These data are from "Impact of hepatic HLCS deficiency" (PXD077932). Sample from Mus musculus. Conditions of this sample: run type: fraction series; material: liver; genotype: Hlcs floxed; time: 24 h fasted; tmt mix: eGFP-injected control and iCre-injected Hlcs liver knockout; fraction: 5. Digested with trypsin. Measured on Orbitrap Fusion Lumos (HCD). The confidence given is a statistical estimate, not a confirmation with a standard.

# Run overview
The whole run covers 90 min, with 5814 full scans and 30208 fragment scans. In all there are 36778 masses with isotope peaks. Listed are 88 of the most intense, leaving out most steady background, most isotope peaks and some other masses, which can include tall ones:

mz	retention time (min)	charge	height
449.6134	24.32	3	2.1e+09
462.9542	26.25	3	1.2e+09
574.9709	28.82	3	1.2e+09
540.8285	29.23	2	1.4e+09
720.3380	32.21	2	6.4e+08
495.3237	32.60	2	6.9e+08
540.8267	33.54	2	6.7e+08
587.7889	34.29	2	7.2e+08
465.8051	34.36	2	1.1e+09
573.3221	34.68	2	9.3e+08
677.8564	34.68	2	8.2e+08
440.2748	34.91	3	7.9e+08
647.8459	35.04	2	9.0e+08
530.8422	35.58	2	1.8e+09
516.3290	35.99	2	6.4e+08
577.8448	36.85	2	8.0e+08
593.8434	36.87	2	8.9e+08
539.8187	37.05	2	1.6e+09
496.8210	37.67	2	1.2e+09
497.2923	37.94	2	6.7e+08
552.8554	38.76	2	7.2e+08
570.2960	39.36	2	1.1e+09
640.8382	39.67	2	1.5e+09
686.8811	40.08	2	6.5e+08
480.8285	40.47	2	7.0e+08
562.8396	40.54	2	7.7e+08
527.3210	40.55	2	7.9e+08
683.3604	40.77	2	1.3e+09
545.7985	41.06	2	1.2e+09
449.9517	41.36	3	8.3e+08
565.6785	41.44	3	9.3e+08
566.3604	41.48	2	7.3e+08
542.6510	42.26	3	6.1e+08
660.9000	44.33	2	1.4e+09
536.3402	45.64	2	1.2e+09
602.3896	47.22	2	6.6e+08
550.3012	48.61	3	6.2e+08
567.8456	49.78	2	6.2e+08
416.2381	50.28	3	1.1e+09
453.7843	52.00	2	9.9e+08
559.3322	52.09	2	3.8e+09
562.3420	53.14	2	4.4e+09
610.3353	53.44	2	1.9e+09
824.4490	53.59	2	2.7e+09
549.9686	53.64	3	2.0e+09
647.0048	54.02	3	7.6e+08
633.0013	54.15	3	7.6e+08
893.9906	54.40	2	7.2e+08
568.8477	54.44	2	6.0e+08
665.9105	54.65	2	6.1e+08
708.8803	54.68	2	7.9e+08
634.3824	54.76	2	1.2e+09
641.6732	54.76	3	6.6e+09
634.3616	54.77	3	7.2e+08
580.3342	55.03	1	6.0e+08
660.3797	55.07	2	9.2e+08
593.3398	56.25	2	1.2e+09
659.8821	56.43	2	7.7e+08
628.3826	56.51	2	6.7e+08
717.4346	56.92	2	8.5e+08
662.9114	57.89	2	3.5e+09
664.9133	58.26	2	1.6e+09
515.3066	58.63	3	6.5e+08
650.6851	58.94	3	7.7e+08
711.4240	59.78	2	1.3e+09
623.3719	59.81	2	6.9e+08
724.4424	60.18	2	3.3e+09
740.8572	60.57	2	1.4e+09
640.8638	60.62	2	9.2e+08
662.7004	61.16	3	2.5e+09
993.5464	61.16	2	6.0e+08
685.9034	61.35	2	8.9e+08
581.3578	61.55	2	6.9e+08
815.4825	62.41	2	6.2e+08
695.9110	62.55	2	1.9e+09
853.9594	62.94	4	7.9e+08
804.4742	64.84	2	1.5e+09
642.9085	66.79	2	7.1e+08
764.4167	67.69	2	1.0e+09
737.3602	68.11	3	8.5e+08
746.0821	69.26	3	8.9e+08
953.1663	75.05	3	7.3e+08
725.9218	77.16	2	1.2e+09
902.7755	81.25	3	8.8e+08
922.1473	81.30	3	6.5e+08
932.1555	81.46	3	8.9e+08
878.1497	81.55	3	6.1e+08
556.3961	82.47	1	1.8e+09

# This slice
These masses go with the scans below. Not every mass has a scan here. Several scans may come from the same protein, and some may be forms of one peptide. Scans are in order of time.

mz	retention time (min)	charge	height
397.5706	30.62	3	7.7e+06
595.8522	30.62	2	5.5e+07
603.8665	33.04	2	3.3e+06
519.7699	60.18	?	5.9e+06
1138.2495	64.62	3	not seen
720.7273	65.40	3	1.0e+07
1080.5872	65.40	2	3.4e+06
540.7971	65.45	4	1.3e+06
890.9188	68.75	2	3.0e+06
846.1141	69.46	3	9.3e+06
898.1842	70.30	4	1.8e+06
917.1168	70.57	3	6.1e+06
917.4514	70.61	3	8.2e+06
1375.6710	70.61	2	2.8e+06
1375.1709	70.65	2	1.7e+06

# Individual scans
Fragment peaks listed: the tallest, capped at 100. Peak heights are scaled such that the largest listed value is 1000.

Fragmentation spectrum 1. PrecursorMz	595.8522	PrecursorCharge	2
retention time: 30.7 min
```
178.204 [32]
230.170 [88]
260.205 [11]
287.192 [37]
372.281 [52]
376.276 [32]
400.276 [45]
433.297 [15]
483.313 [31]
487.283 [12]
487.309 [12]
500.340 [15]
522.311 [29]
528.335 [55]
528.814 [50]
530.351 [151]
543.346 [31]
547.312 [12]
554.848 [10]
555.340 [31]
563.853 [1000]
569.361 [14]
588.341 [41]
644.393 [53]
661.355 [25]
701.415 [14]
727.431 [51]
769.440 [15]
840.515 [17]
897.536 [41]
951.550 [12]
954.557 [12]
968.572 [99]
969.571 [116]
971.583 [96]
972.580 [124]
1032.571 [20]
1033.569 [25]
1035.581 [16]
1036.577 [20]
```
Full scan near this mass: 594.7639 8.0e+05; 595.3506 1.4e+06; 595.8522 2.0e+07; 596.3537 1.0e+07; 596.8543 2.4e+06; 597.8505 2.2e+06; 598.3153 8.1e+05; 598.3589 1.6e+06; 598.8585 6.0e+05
Identified fragments: 376.28 (y1 +K[+229.1629]); 433.30 (y2 +G); 530.35 (y3 +P); 644.39 (y4 +N); 287.19 (b1 +[+229.1629]-G); 400.28 (b2 +L); 547.31 (b3 +M[+15.9949]); 661.36 (b4 +N); 727.43 (y5-CH4SO); 840.52 (y6-CH4SO); 483.31 (b3-CH4SO); 372.28 (a2); 563.85 (prec-CH4SO++); 230.17 (intact tag)
Call: [+229.1629]-GLM[+15.9949]NPGK[+229.1629]
Estimated confidence: very high, 99%

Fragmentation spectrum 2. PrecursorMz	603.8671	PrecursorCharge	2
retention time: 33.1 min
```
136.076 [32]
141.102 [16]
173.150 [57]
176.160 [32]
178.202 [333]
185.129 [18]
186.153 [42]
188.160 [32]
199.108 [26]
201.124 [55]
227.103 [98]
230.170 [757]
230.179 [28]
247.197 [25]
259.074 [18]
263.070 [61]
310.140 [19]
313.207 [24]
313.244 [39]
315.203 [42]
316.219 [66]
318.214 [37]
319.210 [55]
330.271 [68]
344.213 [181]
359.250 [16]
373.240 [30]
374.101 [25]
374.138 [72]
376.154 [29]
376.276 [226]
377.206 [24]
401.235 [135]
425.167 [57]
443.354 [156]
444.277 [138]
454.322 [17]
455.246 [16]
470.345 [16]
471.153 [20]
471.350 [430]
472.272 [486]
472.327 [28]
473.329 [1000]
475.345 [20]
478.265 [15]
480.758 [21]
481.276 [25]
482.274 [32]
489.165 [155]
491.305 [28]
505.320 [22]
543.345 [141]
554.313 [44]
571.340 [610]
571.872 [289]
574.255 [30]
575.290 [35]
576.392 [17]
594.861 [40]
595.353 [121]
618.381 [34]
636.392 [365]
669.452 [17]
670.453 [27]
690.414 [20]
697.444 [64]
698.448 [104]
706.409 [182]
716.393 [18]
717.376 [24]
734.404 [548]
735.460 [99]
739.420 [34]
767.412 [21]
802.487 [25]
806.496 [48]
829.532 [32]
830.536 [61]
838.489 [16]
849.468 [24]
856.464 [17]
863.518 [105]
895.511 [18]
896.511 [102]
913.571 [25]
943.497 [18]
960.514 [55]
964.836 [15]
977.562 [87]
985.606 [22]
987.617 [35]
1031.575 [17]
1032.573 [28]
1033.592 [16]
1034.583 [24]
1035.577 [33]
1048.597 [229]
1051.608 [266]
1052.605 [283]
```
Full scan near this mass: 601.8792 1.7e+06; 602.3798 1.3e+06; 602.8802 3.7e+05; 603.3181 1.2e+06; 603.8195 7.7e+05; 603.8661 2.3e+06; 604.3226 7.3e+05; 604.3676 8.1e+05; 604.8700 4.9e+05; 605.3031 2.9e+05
Identified fragments: 376.28 (y1 +K[+229.1629]); 473.33 (y2 +P); 636.39 (y3 +Y); 735.46 (y4 +V); 806.50 (y5 +A); 863.52 (y6 +G); 344.21 (b1 +[+229.1629]-N); 401.24 (b2 +G); 472.27 (b3 +A); 571.34 (b4 +V); 734.40 (b5 +Y); 359.25 (y1-NH3); 618.38 (y3-H2O); 455.25 (b3-NH3); 554.31 (b4-NH3); 716.39 (b5-H2O); 717.38 (b5-NH3); 316.22 (a1); 373.24 (a2); 444.28 (a3); 543.35 (a4); 706.41 (a5); 594.86 (prec-H2O++); 595.35 (prec-NH3++); 136.08 (imm Y); 230.17 (intact tag)
Call: [+229.1629]-NGAVYPK[+229.1629]
Estimated confidence: very high, 99%

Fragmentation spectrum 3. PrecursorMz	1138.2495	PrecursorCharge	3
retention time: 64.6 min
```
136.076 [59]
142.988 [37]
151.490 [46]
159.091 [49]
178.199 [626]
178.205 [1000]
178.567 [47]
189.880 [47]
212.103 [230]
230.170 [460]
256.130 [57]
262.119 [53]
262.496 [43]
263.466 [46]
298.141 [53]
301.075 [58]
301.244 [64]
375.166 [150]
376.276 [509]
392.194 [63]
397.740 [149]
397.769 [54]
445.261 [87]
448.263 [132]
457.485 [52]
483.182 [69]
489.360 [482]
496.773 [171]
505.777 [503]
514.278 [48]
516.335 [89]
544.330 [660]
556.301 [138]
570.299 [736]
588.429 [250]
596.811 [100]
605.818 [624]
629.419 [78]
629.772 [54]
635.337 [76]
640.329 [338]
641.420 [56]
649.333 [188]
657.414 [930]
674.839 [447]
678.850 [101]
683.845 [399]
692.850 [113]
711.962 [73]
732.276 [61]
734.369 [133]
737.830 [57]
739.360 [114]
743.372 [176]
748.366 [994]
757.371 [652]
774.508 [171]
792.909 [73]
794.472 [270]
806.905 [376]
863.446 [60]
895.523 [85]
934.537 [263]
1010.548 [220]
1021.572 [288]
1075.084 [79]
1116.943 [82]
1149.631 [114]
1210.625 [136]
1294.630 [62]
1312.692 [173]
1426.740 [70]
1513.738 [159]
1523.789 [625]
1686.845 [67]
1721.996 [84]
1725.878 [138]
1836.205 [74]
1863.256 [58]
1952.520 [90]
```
Identified fragments: 376.28 (y1 +K[+229.1629]); 489.36 (y2 +L); 588.43 (y3 +V); 774.51 (y4 +W); 934.54 (y5 +C[+57.0215]); 1021.57 (y6 +S); 1149.63 (y7 +Q); 1312.69 (y8 +Y); 1426.74 (y9 +N); 1523.79 (y10 +P); 1686.85 (y11 +Y); 445.26 (b3 +[+229.1629]-GSA); 544.33 (b4 +V); 657.41 (b5 +I); 794.47 (b6 +H); 397.74 (b6++); 895.52 (b7 +T); 448.26 (b7++); 1010.55 (b8 +D); 505.78 (b8++); 570.30 (b9++ +E); 1210.63 (b10 +A); 605.82 (b10++); 649.33 (b11++ +S); 692.85 (b12++ +S); 1513.74 (b13 +E); 757.37 (b13++); 806.91 (b14++ +V); 1725.88 (b15 +L); 863.45 (b15++); 496.77 (b8-H2O++); 596.81 (b10-H2O++); 640.33 (b11-H2O++); 683.85 (b12-H2O++); 748.37 (b13-H2O++); 516.34 (a4); 629.42 (a5); 212.10 (int PN); 375.17 (int YPN); 483.18 (int HTDE); 136.08 (imm Y); 159.09 (imm W); 230.17 (intact tag)
Call: [+229.1629]-GSAVIHTDEASSEVLYPNYQSC[+57.0215]WVLK[+229.1629] as its M+1 isotope
Estimated confidence: very high, 99%

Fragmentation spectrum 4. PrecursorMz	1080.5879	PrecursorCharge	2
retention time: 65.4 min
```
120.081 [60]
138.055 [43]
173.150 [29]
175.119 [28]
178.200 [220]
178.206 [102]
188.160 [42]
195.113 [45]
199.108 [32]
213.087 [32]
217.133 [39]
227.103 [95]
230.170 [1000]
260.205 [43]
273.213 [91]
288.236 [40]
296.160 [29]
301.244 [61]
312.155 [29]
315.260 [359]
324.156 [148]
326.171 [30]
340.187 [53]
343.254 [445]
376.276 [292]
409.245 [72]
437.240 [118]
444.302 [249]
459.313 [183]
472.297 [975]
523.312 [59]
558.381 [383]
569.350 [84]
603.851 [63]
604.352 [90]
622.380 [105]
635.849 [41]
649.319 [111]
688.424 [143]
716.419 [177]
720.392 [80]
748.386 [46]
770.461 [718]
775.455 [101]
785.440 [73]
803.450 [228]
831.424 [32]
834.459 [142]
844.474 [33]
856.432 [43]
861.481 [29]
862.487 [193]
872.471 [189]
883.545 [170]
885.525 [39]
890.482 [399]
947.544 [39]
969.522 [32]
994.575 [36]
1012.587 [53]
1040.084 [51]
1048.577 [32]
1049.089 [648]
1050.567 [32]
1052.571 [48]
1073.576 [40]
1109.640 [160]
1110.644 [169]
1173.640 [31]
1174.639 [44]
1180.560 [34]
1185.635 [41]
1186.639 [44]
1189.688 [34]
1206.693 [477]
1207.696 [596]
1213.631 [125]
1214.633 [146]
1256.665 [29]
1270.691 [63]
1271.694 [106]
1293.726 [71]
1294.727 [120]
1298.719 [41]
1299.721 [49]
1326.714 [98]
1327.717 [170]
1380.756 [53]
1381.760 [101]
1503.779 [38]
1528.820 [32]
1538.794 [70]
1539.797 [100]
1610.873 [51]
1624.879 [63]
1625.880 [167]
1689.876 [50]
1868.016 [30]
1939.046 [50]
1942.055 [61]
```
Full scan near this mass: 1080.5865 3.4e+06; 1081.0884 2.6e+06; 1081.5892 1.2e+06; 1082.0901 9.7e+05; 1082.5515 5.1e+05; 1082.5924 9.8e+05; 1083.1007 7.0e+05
Identified fragments: 376.28 (y1 +K[+229.1629]); 523.31 (y2 +M[+15.9949]); 622.38 (y3 +V); 834.46 (y5 +PD); 947.54 (y6 +L); 1173.64 (y8 +PE); 1270.69 (y9 +P); 635.85 (y9++); 343.25 (b1 +[+229.1629]-I); 472.30 (b2 +E); 569.35 (b3 +P); 716.42 (b4 +F); 803.45 (b5 +S); 890.48 (b6 +S); 1213.63 (b9 +PPE); 1326.71 (b10 +L); 1538.79 (b12 +PD); 459.31 (y2-CH4SO); 558.38 (y3-CH4SO); 770.46 (y5-CH4SO); 883.55 (y6-CH4SO); 1012.59 (y7-CH4SO); 1109.64 (y8-CH4SO); 1206.69 (y9-CH4SO); 603.85 (y9-CH4SO++); 1293.73 (y10-CH4SO); 1380.76 (y11-CH4SO); 1624.88 (y13-CH4SO); 785.44 (b5-H2O); 872.47 (b6-H2O); 969.52 (b7-H2O); 315.26 (a1); 444.30 (a2); 688.42 (a4); 775.46 (a5); 862.49 (a6); 1185.64 (a9); 1298.72 (a10); 312.16 (int PDV); 324.16 (int PPE); 326.17 (int LPD); 340.19 (int PEL); 437.24 (int PPEL); 649.32 (int PPELPD); 120.08 (imm F); 230.17 (intact tag); 604.35 (y9-CH4SO++ isotope); 1110.64 (y8-CH4SO isotope); 1174.64 (y8 isotope); 1186.64 (a9 isotope); 1207.70 (y9-CH4SO isotope); 1214.63 (b9 isotope); 1299.72 (a10 isotope); 1539.80 (b12 isotope)
Call: [+229.1629]-IEPFSSPPELPDVM[+15.9949]K[+229.1629]
Estimated confidence: very high, 99%

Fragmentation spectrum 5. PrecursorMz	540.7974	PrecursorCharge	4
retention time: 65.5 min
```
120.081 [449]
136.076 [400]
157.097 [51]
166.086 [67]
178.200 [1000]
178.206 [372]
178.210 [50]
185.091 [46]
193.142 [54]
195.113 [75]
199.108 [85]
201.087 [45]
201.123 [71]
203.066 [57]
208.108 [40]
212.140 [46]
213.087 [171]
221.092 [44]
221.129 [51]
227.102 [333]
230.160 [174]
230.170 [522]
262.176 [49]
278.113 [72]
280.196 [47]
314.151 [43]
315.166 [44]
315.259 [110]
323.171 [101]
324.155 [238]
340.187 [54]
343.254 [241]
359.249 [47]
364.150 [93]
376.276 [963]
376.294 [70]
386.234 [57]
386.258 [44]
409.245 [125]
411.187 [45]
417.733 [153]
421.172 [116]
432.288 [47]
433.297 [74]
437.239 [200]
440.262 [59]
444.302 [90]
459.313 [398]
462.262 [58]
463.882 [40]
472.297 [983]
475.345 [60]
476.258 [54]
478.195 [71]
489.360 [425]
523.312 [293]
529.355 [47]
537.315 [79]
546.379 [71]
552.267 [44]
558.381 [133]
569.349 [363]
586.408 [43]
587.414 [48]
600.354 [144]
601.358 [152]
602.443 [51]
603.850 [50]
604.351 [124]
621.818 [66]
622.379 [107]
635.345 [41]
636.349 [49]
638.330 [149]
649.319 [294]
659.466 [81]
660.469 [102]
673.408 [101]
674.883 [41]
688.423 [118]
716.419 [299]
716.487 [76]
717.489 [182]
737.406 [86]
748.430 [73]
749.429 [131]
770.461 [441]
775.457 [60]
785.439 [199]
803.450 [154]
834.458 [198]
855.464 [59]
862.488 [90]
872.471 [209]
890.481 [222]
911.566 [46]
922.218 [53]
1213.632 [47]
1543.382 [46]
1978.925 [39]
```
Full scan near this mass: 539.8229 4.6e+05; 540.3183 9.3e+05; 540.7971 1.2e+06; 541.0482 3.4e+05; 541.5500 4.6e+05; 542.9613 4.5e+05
Same neutral mass as scan 4, in a different charge state and at about the same time. Recurring here: scan 4's b4, b5, b6, b9, y1, y2, y3 and y5.
Identified fragments: 376.28 (y1 +K[+229.1629]); 523.31 (y2 +M[+15.9949]); 622.38 (y3 +V); 737.41 (y4 +D); 834.46 (y5 +P); 417.73 (y5++); 343.25 (b1 +[+229.1629]-I); 472.30 (b2 +E); 569.35 (b3 +P); 716.42 (b4 +F); 803.45 (b5 +S); 890.48 (b6 +S); 1213.63 (b9 +PPE); 359.25 (y1-NH3); 459.31 (y2-CH4SO); 558.38 (y3-CH4SO); 673.41 (y4-CH4SO); 770.46 (y5-CH4SO); 785.44 (b5-H2O); 872.47 (b6-H2O); 315.26 (a1); 444.30 (a2); 688.42 (a4); 775.46 (a5); 862.49 (a6); 324.16 (int PPE); 340.19 (int PEL); 411.19 (int SPPE); 437.24 (int PPEL); 552.27 (int PELPD); 649.32 (int PPELPD); 120.08 (imm F); 230.17 (intact tag)
Call: [+229.1629]-IEPFSSPPELPDVM[+15.9949]K[+229.1629]
Estimated confidence: very high, 99%

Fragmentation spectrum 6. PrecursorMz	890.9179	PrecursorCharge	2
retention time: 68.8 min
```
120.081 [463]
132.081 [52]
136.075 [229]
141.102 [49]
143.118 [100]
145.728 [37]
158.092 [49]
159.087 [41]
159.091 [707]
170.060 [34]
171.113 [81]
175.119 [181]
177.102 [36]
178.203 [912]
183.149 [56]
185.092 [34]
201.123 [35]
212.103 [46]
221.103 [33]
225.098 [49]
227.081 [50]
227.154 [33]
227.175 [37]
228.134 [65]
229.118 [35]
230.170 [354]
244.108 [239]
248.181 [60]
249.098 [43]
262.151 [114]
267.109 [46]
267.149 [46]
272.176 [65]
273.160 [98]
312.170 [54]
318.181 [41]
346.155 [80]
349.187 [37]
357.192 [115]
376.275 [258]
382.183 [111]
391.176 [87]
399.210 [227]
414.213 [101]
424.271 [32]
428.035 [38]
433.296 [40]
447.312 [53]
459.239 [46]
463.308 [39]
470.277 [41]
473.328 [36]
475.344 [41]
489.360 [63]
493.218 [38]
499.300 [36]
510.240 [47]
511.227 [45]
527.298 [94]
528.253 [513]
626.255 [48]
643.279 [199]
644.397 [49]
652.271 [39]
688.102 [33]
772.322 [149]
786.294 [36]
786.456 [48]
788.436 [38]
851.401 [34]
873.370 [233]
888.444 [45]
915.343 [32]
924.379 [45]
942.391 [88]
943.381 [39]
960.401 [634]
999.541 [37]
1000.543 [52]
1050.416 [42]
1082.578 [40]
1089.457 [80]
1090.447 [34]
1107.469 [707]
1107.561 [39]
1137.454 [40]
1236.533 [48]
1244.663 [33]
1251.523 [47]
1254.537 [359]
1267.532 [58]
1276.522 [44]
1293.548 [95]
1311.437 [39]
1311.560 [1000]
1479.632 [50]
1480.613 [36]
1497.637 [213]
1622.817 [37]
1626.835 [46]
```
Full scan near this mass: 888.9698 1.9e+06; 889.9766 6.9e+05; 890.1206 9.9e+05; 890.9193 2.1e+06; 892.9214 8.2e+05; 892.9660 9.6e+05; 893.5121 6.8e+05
Identified fragments: 175.12 (y1 +R); 262.15 (y2 +S); 399.21 (y3 +H); 528.25 (y4 +E); 643.28 (y5 +D); 772.32 (y6 +E); 873.37 (y7 +T); 960.40 (y8 +S); 1107.47 (y9 +F); 1254.54 (y10 +F); 1311.56 (y11 +G); 1497.64 (y12 +W); 171.11 (b2 +LG); 470.28 (b4 +IW); 527.30 (b5 +G); 158.09 (y1-NH3); 382.18 (y3-NH3); 510.24 (y4-H2O); 511.23 (y4-NH3); 626.26 (y5-NH3); 942.39 (y8-H2O); 943.38 (y8-NH3); 1089.46 (y9-H2O); 1090.45 (y9-NH3); 1236.53 (y10-H2O); 1293.55 (y11-H2O); 1479.63 (y12-H2O); 1480.61 (y12-NH3); 143.12 (a2); 499.30 (a5); 225.10 (int HS); 244.11 (int WG); 249.10 (int EH-H2O); 267.11 (int EH); 357.19 (int GIW); 391.18 (int WGF); 414.21 (int GIWG); 120.08 (imm F); 159.09 (imm W)
Call: LGIWGFFSTEDEHSR
Estimated confidence: very high, 99%

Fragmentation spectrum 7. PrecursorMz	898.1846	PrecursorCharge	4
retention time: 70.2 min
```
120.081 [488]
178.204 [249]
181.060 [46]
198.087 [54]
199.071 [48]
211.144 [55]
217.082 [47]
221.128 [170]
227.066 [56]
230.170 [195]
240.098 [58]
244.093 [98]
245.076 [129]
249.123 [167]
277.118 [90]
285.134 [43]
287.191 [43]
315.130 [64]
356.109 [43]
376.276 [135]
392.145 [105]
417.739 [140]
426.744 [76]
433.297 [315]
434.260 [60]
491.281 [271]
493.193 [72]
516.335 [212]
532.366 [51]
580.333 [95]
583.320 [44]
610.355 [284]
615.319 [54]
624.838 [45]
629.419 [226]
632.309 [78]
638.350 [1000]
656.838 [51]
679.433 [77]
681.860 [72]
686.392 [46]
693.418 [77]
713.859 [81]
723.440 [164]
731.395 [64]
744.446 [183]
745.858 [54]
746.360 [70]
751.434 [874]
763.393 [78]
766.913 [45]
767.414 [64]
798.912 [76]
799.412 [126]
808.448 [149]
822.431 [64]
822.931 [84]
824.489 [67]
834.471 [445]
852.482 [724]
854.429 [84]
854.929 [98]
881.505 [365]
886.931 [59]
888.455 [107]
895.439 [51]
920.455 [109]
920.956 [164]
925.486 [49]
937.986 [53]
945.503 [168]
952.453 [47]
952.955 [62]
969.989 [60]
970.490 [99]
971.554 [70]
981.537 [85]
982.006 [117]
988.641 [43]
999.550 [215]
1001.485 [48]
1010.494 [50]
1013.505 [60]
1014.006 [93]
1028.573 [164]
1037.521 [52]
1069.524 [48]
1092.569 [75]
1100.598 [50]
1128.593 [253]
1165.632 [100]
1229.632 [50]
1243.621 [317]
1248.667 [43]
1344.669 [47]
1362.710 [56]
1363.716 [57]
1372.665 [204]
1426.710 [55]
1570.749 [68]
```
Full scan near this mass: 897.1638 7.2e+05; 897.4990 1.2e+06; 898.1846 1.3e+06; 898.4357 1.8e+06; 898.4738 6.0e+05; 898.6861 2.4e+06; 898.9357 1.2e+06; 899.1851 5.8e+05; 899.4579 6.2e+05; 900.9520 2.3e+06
Identified fragments: 376.28 (y1 +K[+229.1629]); 433.30 (y2 +G); 580.33 (y3 +M[+15.9949]); 693.42 (y4 +I); 808.45 (y5 +D); 945.50 (y6 +H); 1092.57 (y7 +F); 1229.63 (y8 +H); 615.32 (y8++); 745.86 (y10++ +NM[+15.9949]); 952.45 (y14++); 287.19 (b1 +[+229.1629]-G); 434.26 (b2 +F); 491.28 (b3 +G); 638.35 (b4 +F); 751.43 (b5 +I); 852.48 (b6 +T); 999.55 (b7 +F); 1128.59 (b8 +E); 1243.62 (b9 +D); 1372.67 (b10 +E); 516.34 (y3-CH4SO); 629.42 (y4-CH4SO); 744.45 (y5-CH4SO); 881.51 (y6-CH4SO); 1028.57 (y7-CH4SO); 1165.63 (y8-CH4SO); 583.32 (y8-CH4SO++); 1426.71 (y10-CH4SO); 713.86 (y10-CH4SO++); 920.46 (y14-CH4SO++); 834.47 (b6-H2O); 981.54 (b7-H2O); 610.36 (a4); 723.44 (a5); 824.49 (a6); 971.55 (a7); 1100.60 (a8); 1344.67 (a10); 217.08 (int ED-CO); 221.13 (int TF-CO); 227.07 (int ED-H2O); 244.09 (int DQ); 245.08 (int ED); 249.12 (int TF); 277.12 (int FE); 285.13 (int HF); 315.13 (int DQA); 392.15 (int FED); 493.19 (int TFED); 120.08 (imm F); 230.17 (intact tag); 746.36 (y10++ isotope); 920.96 (y14-CH4SO++ isotope); 952.96 (y14++ isotope)
Call: [+229.1629]-GFGFITFEDEQSVDQAVNM[+15.9949]HFHDIM[+15.9949]GK[+229.1629]
Estimated confidence: very high, 99%
Likely also present: [+229.1629]-GSEEPPVFLEIHYM[+15.9949]GSPNATEAPLVFVGK[+229.1629], charge 4, m/z 898.22; its peaks: 532.37 (y3); 632.31 (b4); 679.43 (y4); 925.49 (b7); 988.64 (y7)

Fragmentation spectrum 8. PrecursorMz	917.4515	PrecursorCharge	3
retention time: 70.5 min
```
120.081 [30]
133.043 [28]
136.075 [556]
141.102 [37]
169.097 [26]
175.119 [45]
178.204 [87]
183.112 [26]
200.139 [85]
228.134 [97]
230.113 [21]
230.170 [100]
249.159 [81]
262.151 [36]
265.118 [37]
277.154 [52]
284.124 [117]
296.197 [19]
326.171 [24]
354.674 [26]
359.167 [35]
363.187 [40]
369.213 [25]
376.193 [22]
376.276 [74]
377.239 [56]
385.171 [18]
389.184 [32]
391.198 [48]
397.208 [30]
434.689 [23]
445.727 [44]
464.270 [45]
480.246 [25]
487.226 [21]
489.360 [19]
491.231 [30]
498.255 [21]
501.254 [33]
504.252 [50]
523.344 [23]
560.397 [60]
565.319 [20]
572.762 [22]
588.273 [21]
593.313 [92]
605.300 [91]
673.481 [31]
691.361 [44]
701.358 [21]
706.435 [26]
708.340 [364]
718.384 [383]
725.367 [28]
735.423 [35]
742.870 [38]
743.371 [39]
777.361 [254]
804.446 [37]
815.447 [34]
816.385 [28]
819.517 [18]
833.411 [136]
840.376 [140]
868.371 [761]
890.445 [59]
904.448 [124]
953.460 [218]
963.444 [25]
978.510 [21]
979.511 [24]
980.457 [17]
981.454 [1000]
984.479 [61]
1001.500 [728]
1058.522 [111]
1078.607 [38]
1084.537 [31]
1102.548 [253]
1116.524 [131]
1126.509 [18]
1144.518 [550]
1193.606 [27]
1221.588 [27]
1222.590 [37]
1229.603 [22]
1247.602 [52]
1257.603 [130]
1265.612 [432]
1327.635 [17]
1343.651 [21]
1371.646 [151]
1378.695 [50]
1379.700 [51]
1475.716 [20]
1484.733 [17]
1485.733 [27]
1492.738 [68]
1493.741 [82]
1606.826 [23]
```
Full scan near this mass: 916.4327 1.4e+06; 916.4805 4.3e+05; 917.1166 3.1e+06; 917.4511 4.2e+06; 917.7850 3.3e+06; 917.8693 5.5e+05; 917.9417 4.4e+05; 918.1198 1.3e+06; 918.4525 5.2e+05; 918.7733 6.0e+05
Identified fragments: 175.12 (y1 +R); 262.15 (y2 +S); 376.19 (y3 +N); 504.25 (y4 +Q); 605.30 (y5 +T); 718.38 (y6 +L); 833.41 (y7 +D); 904.45 (y8 +A); 1001.50 (y9 +P); 501.25 (y9++); 1102.55 (y10 +T); 1265.61 (y11 +Y); 1378.70 (y12 +I); 1492.74 (y13 +N); 377.24 (b1 +[+229.1629]-F); 464.27 (b2 +S); 593.31 (b3 +E); 708.34 (b4 +D); 868.37 (b5 +C[+57.0215]); 981.45 (b6 +L); 1144.52 (b7 +Y); 1257.60 (b8 +L); 1371.65 (b9 +N); 1484.73 (b10 +I); 359.17 (y3-NH3); 487.23 (y4-NH3); 588.27 (y5-NH3); 701.36 (y6-NH3); 816.39 (y7-NH3); 984.48 (y9-NH3); 1084.54 (y10-H2O); 1247.60 (y11-H2O); 1475.72 (y13-NH3); 963.44 (b6-H2O); 1126.51 (b7-H2O); 565.32 (a3); 840.38 (a5); 953.46 (a6); 1116.52 (a7); 1229.60 (a8); 1343.65 (a9); 141.10 (int PA-CO); 169.10 (int PA); 200.14 (int LN-CO); 228.13 (int LN); 230.11 (int TQ); 249.16 (int LY-CO); 265.12 (int YT); 277.15 (int LY); 284.12 (int PAD); 385.17 (int TPAD); 391.20 (int YLN); 397.21 (int PADL); 498.26 (int PADLT); 120.08 (imm F); 133.04 (imm C(cam)); 136.08 (imm Y); 230.17 (intact tag); 1379.70 (y12 isotope); 1485.73 (b10 isotope); 1493.74 (y13 isotope)
Call: [+229.1629]-FSEDC[+57.0215]LYLNIYTPADLTQNSR as its M+1 isotope
Estimated confidence: very high, 99%

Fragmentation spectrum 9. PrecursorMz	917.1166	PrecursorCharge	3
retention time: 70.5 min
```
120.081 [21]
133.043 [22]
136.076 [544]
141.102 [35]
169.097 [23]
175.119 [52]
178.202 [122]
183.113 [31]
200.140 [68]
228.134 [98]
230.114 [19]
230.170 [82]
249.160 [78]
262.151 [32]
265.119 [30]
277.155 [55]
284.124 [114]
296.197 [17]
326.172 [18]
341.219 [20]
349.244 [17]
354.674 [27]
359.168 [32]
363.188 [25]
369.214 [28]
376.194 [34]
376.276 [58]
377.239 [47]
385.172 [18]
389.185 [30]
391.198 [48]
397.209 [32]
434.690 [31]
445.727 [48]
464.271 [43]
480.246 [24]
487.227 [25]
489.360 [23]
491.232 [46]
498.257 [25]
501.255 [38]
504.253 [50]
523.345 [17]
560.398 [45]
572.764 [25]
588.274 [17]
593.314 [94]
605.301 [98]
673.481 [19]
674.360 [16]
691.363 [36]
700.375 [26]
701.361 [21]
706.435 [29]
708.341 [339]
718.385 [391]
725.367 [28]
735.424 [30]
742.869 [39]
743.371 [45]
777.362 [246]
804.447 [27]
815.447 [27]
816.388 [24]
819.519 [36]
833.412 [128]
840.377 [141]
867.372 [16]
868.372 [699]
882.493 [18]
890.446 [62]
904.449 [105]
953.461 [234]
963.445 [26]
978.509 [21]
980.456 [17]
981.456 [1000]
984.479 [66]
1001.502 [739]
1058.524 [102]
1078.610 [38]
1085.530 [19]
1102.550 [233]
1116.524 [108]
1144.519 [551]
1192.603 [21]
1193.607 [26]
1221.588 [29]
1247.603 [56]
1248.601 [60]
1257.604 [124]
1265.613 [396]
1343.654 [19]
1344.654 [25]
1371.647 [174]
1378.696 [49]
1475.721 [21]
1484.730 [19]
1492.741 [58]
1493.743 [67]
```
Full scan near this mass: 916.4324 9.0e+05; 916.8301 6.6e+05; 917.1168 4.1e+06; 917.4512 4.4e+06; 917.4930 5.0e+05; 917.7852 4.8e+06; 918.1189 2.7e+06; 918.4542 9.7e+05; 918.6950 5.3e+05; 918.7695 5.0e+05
Identified fragments: 175.12 (y1 +R); 262.15 (y2 +S); 376.19 (y3 +N); 504.25 (y4 +Q); 605.30 (y5 +T); 718.39 (y6 +L); 833.41 (y7 +D); 904.45 (y8 +A); 1001.50 (y9 +P); 501.26 (y9++); 1102.55 (y10 +T); 1265.61 (y11 +Y); 1378.70 (y12 +I); 1492.74 (y13 +N); 377.24 (b1 +[+229.1629]-F); 464.27 (b2 +S); 593.31 (b3 +E); 708.34 (b4 +D); 868.37 (b5 +C[+57.0215]); 981.46 (b6 +L); 1144.52 (b7 +Y); 1257.60 (b8 +L); 1371.65 (b9 +N); 1484.73 (b10 +I); 359.17 (y3-NH3); 487.23 (y4-NH3); 588.27 (y5-NH3); 700.38 (y6-H2O); 701.36 (y6-NH3); 816.39 (y7-NH3); 984.48 (y9-NH3); 1085.53 (y10-NH3); 1247.60 (y11-H2O); 1475.72 (y13-NH3); 963.45 (b6-H2O); 349.24 (a1); 840.38 (a5); 953.46 (a6); 1116.52 (a7); 1343.65 (a9); 141.10 (int PA-CO); 169.10 (int PA); 200.14 (int LN-CO); 228.13 (int LN); 230.11 (int TQ); 249.16 (int LY-CO); 265.12 (int YT); 277.16 (int LY); 284.12 (int PAD); 341.22 (int LNI); 385.17 (int TPAD); 391.20 (int YLN); 397.21 (int PADL); 498.26 (int PADLT); 120.08 (imm F); 133.04 (imm C(cam)); 136.08 (imm Y); 230.17 (intact tag); 1248.60 (y11-H2O isotope); 1344.65 (a9 isotope); 1493.74 (y13 isotope)
Call: [+229.1629]-FSEDC[+57.0215]LYLNIYTPADLTQNSR
Estimated confidence: very high, 99%
Likely also present: [+229.1629]-SQIQEYVDYNGGAGVQHIALK[+229.1629], charge 3, m/z 916.83; its peaks: 376.28 (y1); 489.36 (y2); 560.40 (y3); 673.48 (y4); 815.45 (b5); 978.51 (b6); 1192.60 (b8)

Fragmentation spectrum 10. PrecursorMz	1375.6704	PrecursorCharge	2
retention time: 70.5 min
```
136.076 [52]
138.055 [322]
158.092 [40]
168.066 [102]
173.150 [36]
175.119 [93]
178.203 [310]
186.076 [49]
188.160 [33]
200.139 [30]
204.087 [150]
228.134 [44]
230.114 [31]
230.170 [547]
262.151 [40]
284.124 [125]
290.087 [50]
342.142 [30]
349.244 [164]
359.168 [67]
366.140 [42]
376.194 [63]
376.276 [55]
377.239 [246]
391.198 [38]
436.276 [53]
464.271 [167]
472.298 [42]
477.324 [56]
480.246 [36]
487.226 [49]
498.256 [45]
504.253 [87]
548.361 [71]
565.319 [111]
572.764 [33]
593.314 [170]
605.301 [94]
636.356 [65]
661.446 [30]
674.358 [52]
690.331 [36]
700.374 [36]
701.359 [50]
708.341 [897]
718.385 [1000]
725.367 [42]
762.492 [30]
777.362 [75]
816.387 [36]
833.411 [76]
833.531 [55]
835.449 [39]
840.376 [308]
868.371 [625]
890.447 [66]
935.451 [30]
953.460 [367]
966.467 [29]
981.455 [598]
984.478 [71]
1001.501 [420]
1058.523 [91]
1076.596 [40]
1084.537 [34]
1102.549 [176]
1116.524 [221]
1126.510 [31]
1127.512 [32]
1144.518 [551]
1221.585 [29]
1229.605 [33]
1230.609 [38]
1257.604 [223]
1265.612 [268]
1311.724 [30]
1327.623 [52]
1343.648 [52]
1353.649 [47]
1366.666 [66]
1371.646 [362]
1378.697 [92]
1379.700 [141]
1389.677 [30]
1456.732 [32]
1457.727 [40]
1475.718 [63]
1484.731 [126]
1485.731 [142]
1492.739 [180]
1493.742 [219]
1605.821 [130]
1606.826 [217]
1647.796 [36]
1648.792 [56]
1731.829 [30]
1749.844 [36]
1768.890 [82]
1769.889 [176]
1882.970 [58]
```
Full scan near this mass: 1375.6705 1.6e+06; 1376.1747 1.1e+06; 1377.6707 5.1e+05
Identified fragments: 175.12 (y1 +R); 262.15 (y2 +S); 376.19 (y3 +N); 504.25 (y4 +Q); 605.30 (y5 +T); 718.39 (y6 +L); 833.41 (y7 +D); 1001.50 (y9 +PA); 1102.55 (y10 +T); 1265.61 (y11 +Y); 1378.70 (y12 +I); 1492.74 (y13 +N); 1605.82 (y14 +L); 1768.89 (y15 +Y); 377.24 (b1 +[+229.1629]-F); 464.27 (b2 +S); 593.31 (b3 +E); 708.34 (b4 +D); 868.37 (b5 +C[+57.0215]); 981.46 (b6 +L); 1144.52 (b7 +Y); 1257.60 (b8 +L); 1371.65 (b9 +N); 1484.73 (b10 +I); 1647.80 (b11 +Y); 158.09 (y1-NH3); 359.17 (y3-NH3); 487.23 (y4-NH3); 700.37 (y6-H2O); 701.36 (y6-NH3); 816.39 (y7-NH3); 984.48 (y9-NH3); 1084.54 (y10-H2O); 1475.72 (y13-NH3); 690.33 (b4-H2O); 1126.51 (b7-H2O); 1731.83 (b12-NH3); 349.24 (a1); 436.28 (a2); 565.32 (a3); 840.38 (a5); 953.46 (a6); 1116.52 (a7); 1229.61 (a8); 1343.65 (a9); 1456.73 (a10); 1366.67 (prec-NH3++); 200.14 (int LN-CO); 228.13 (int LN); 230.11 (int TQ); 284.12 (int PAD); 391.20 (int YLN); 498.26 (int PADLT); 136.08 (imm Y); 230.17 (intact tag); 1127.51 (b7-H2O isotope); 1230.61 (a8 isotope); 1379.70 (y12 isotope); 1457.73 (a10 isotope); 1485.73 (b10 isotope); 1493.74 (y13 isotope); 1606.83 (y14 isotope); 1648.79 (b11 isotope); 1769.89 (y15 isotope)
Call: [+229.1629]-FSEDC[+57.0215]LYLNIYTPADLTQNSR as its M+1 isotope
Estimated confidence: very high, 99%

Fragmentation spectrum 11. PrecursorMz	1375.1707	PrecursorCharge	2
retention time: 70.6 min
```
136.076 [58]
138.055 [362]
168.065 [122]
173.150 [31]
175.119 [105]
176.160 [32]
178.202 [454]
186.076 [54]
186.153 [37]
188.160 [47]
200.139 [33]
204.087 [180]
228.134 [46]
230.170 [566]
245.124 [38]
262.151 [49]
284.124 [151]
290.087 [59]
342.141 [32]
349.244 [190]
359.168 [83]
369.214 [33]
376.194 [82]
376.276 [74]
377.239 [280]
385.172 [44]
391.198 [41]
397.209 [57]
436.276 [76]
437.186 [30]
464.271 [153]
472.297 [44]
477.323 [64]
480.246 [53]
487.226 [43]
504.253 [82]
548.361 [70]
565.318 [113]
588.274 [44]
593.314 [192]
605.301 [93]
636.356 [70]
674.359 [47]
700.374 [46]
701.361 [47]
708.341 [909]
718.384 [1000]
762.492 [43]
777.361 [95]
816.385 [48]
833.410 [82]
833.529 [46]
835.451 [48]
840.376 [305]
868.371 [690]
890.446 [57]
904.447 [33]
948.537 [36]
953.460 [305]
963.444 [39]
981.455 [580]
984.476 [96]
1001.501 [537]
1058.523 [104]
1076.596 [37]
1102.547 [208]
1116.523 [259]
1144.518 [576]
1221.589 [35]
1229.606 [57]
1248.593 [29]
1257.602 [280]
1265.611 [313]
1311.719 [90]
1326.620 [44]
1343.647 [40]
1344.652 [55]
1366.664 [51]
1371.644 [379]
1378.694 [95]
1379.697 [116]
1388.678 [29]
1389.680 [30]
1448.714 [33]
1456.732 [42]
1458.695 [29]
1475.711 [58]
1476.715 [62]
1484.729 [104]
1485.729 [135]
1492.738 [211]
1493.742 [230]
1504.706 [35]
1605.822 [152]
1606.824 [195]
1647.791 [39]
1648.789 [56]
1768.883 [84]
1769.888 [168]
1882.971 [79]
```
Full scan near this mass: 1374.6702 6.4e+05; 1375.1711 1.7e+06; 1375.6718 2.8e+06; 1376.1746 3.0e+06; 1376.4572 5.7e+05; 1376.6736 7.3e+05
Same neutral mass as scan 9, in a different charge state and at about the same time. The peaks in common include scan 9's y6, y7, y8, y9, y10, y11, y12 and y13.
Identified fragments: 175.12 (y1 +R); 262.15 (y2 +S); 376.19 (y3 +N); 504.25 (y4 +Q); 605.30 (y5 +T); 718.38 (y6 +L); 833.41 (y7 +D); 904.45 (y8 +A); 1001.50 (y9 +P); 1102.55 (y10 +T); 1265.61 (y11 +Y); 1378.69 (y12 +I); 1492.74 (y13 +N); 1605.82 (y14 +L); 1768.88 (y15 +Y); 377.24 (b1 +[+229.1629]-F); 464.27 (b2 +S); 593.31 (b3 +E); 708.34 (b4 +D); 868.37 (b5 +C[+57.0215]); 981.46 (b6 +L); 1144.52 (b7 +Y); 1257.60 (b8 +L); 1371.64 (b9 +N); 1484.73 (b10 +I); 1647.79 (b11 +Y); 245.12 (y2-NH3); 359.17 (y3-NH3); 487.23 (y4-NH3); 588.27 (y5-NH3); 700.37 (y6-H2O); 701.36 (y6-NH3); 816.39 (y7-NH3); 984.48 (y9-NH3); 1248.59 (y11-NH3); 1475.71 (y13-NH3); 963.44 (b6-H2O); 349.24 (a1); 436.28 (a2); 565.32 (a3); 840.38 (a5); 953.46 (a6); 1116.52 (a7); 1229.61 (a8); 1343.65 (a9); 1456.73 (a10); 1366.66 (prec-NH3++); 200.14 (int LN-CO); 228.13 (int LN); 284.12 (int PAD); 385.17 (int TPAD); 391.20 (int YLN); 397.21 (int PADL); 437.19 (int C[+57.0215]LY); 136.08 (imm Y); 230.17 (intact tag); 1344.65 (a9 isotope); 1379.70 (y12 isotope); 1476.72 (y13-NH3 isotope); 1485.73 (b10 isotope); 1493.74 (y13 isotope); 1606.82 (y14 isotope); 1648.79 (b11 isotope); 1769.89 (y15 isotope)
Call: [+229.1629]-FSEDC[+57.0215]LYLNIYTPADLTQNSR
Estimated confidence: very high, 99%

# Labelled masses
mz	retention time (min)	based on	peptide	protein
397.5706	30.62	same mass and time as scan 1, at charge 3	[+229.1629]-GLM[+15.9949]NPGK[+229.1629]	Ldhd
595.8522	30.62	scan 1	[+229.1629]-GLM[+15.9949]NPGK[+229.1629]	Ldhd
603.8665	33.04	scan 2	[+229.1629]-NGAVYPK[+229.1629]	Galm
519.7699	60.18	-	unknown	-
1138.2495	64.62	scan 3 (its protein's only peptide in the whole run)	[+229.1629]-GSAVIHTDEASSEVLYPNYQSC[+57.0215]WVLK[+229.1629] as its M+1 isotope	Acp6 (rests on one peptide)
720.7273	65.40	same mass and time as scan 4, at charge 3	[+229.1629]-IEPFSSPPELPDVM[+15.9949]K[+229.1629]	Elob
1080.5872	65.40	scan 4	[+229.1629]-IEPFSSPPELPDVM[+15.9949]K[+229.1629]	Elob
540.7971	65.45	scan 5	[+229.1629]-IEPFSSPPELPDVM[+15.9949]K[+229.1629]	Elob
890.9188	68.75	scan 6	LGIWGFFSTEDEHSR	Ces1
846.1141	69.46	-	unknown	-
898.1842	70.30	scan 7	[+229.1629]-GFGFITFEDEQSVDQAVNM[+15.9949]HFHDIM[+15.9949]GK[+229.1629]	Dazap1
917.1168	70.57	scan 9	[+229.1629]-FSEDC[+57.0215]LYLNIYTPADLTQNSR	Ces1
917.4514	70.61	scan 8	[+229.1629]-FSEDC[+57.0215]LYLNIYTPADLTQNSR as its M+1 isotope	Ces1
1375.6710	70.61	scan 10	[+229.1629]-FSEDC[+57.0215]LYLNIYTPADLTQNSR as its M+1 isotope	Ces1
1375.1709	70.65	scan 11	[+229.1629]-FSEDC[+57.0215]LYLNIYTPADLTQNSR	Ces1

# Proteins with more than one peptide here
- Scans 6, 8, 9, 10 and 11: 2 peptides of Liver carboxylesterase 1 (Ces1, Q8VCC2). These scans cover residues 112-132 and 172-186 of its 565 residues.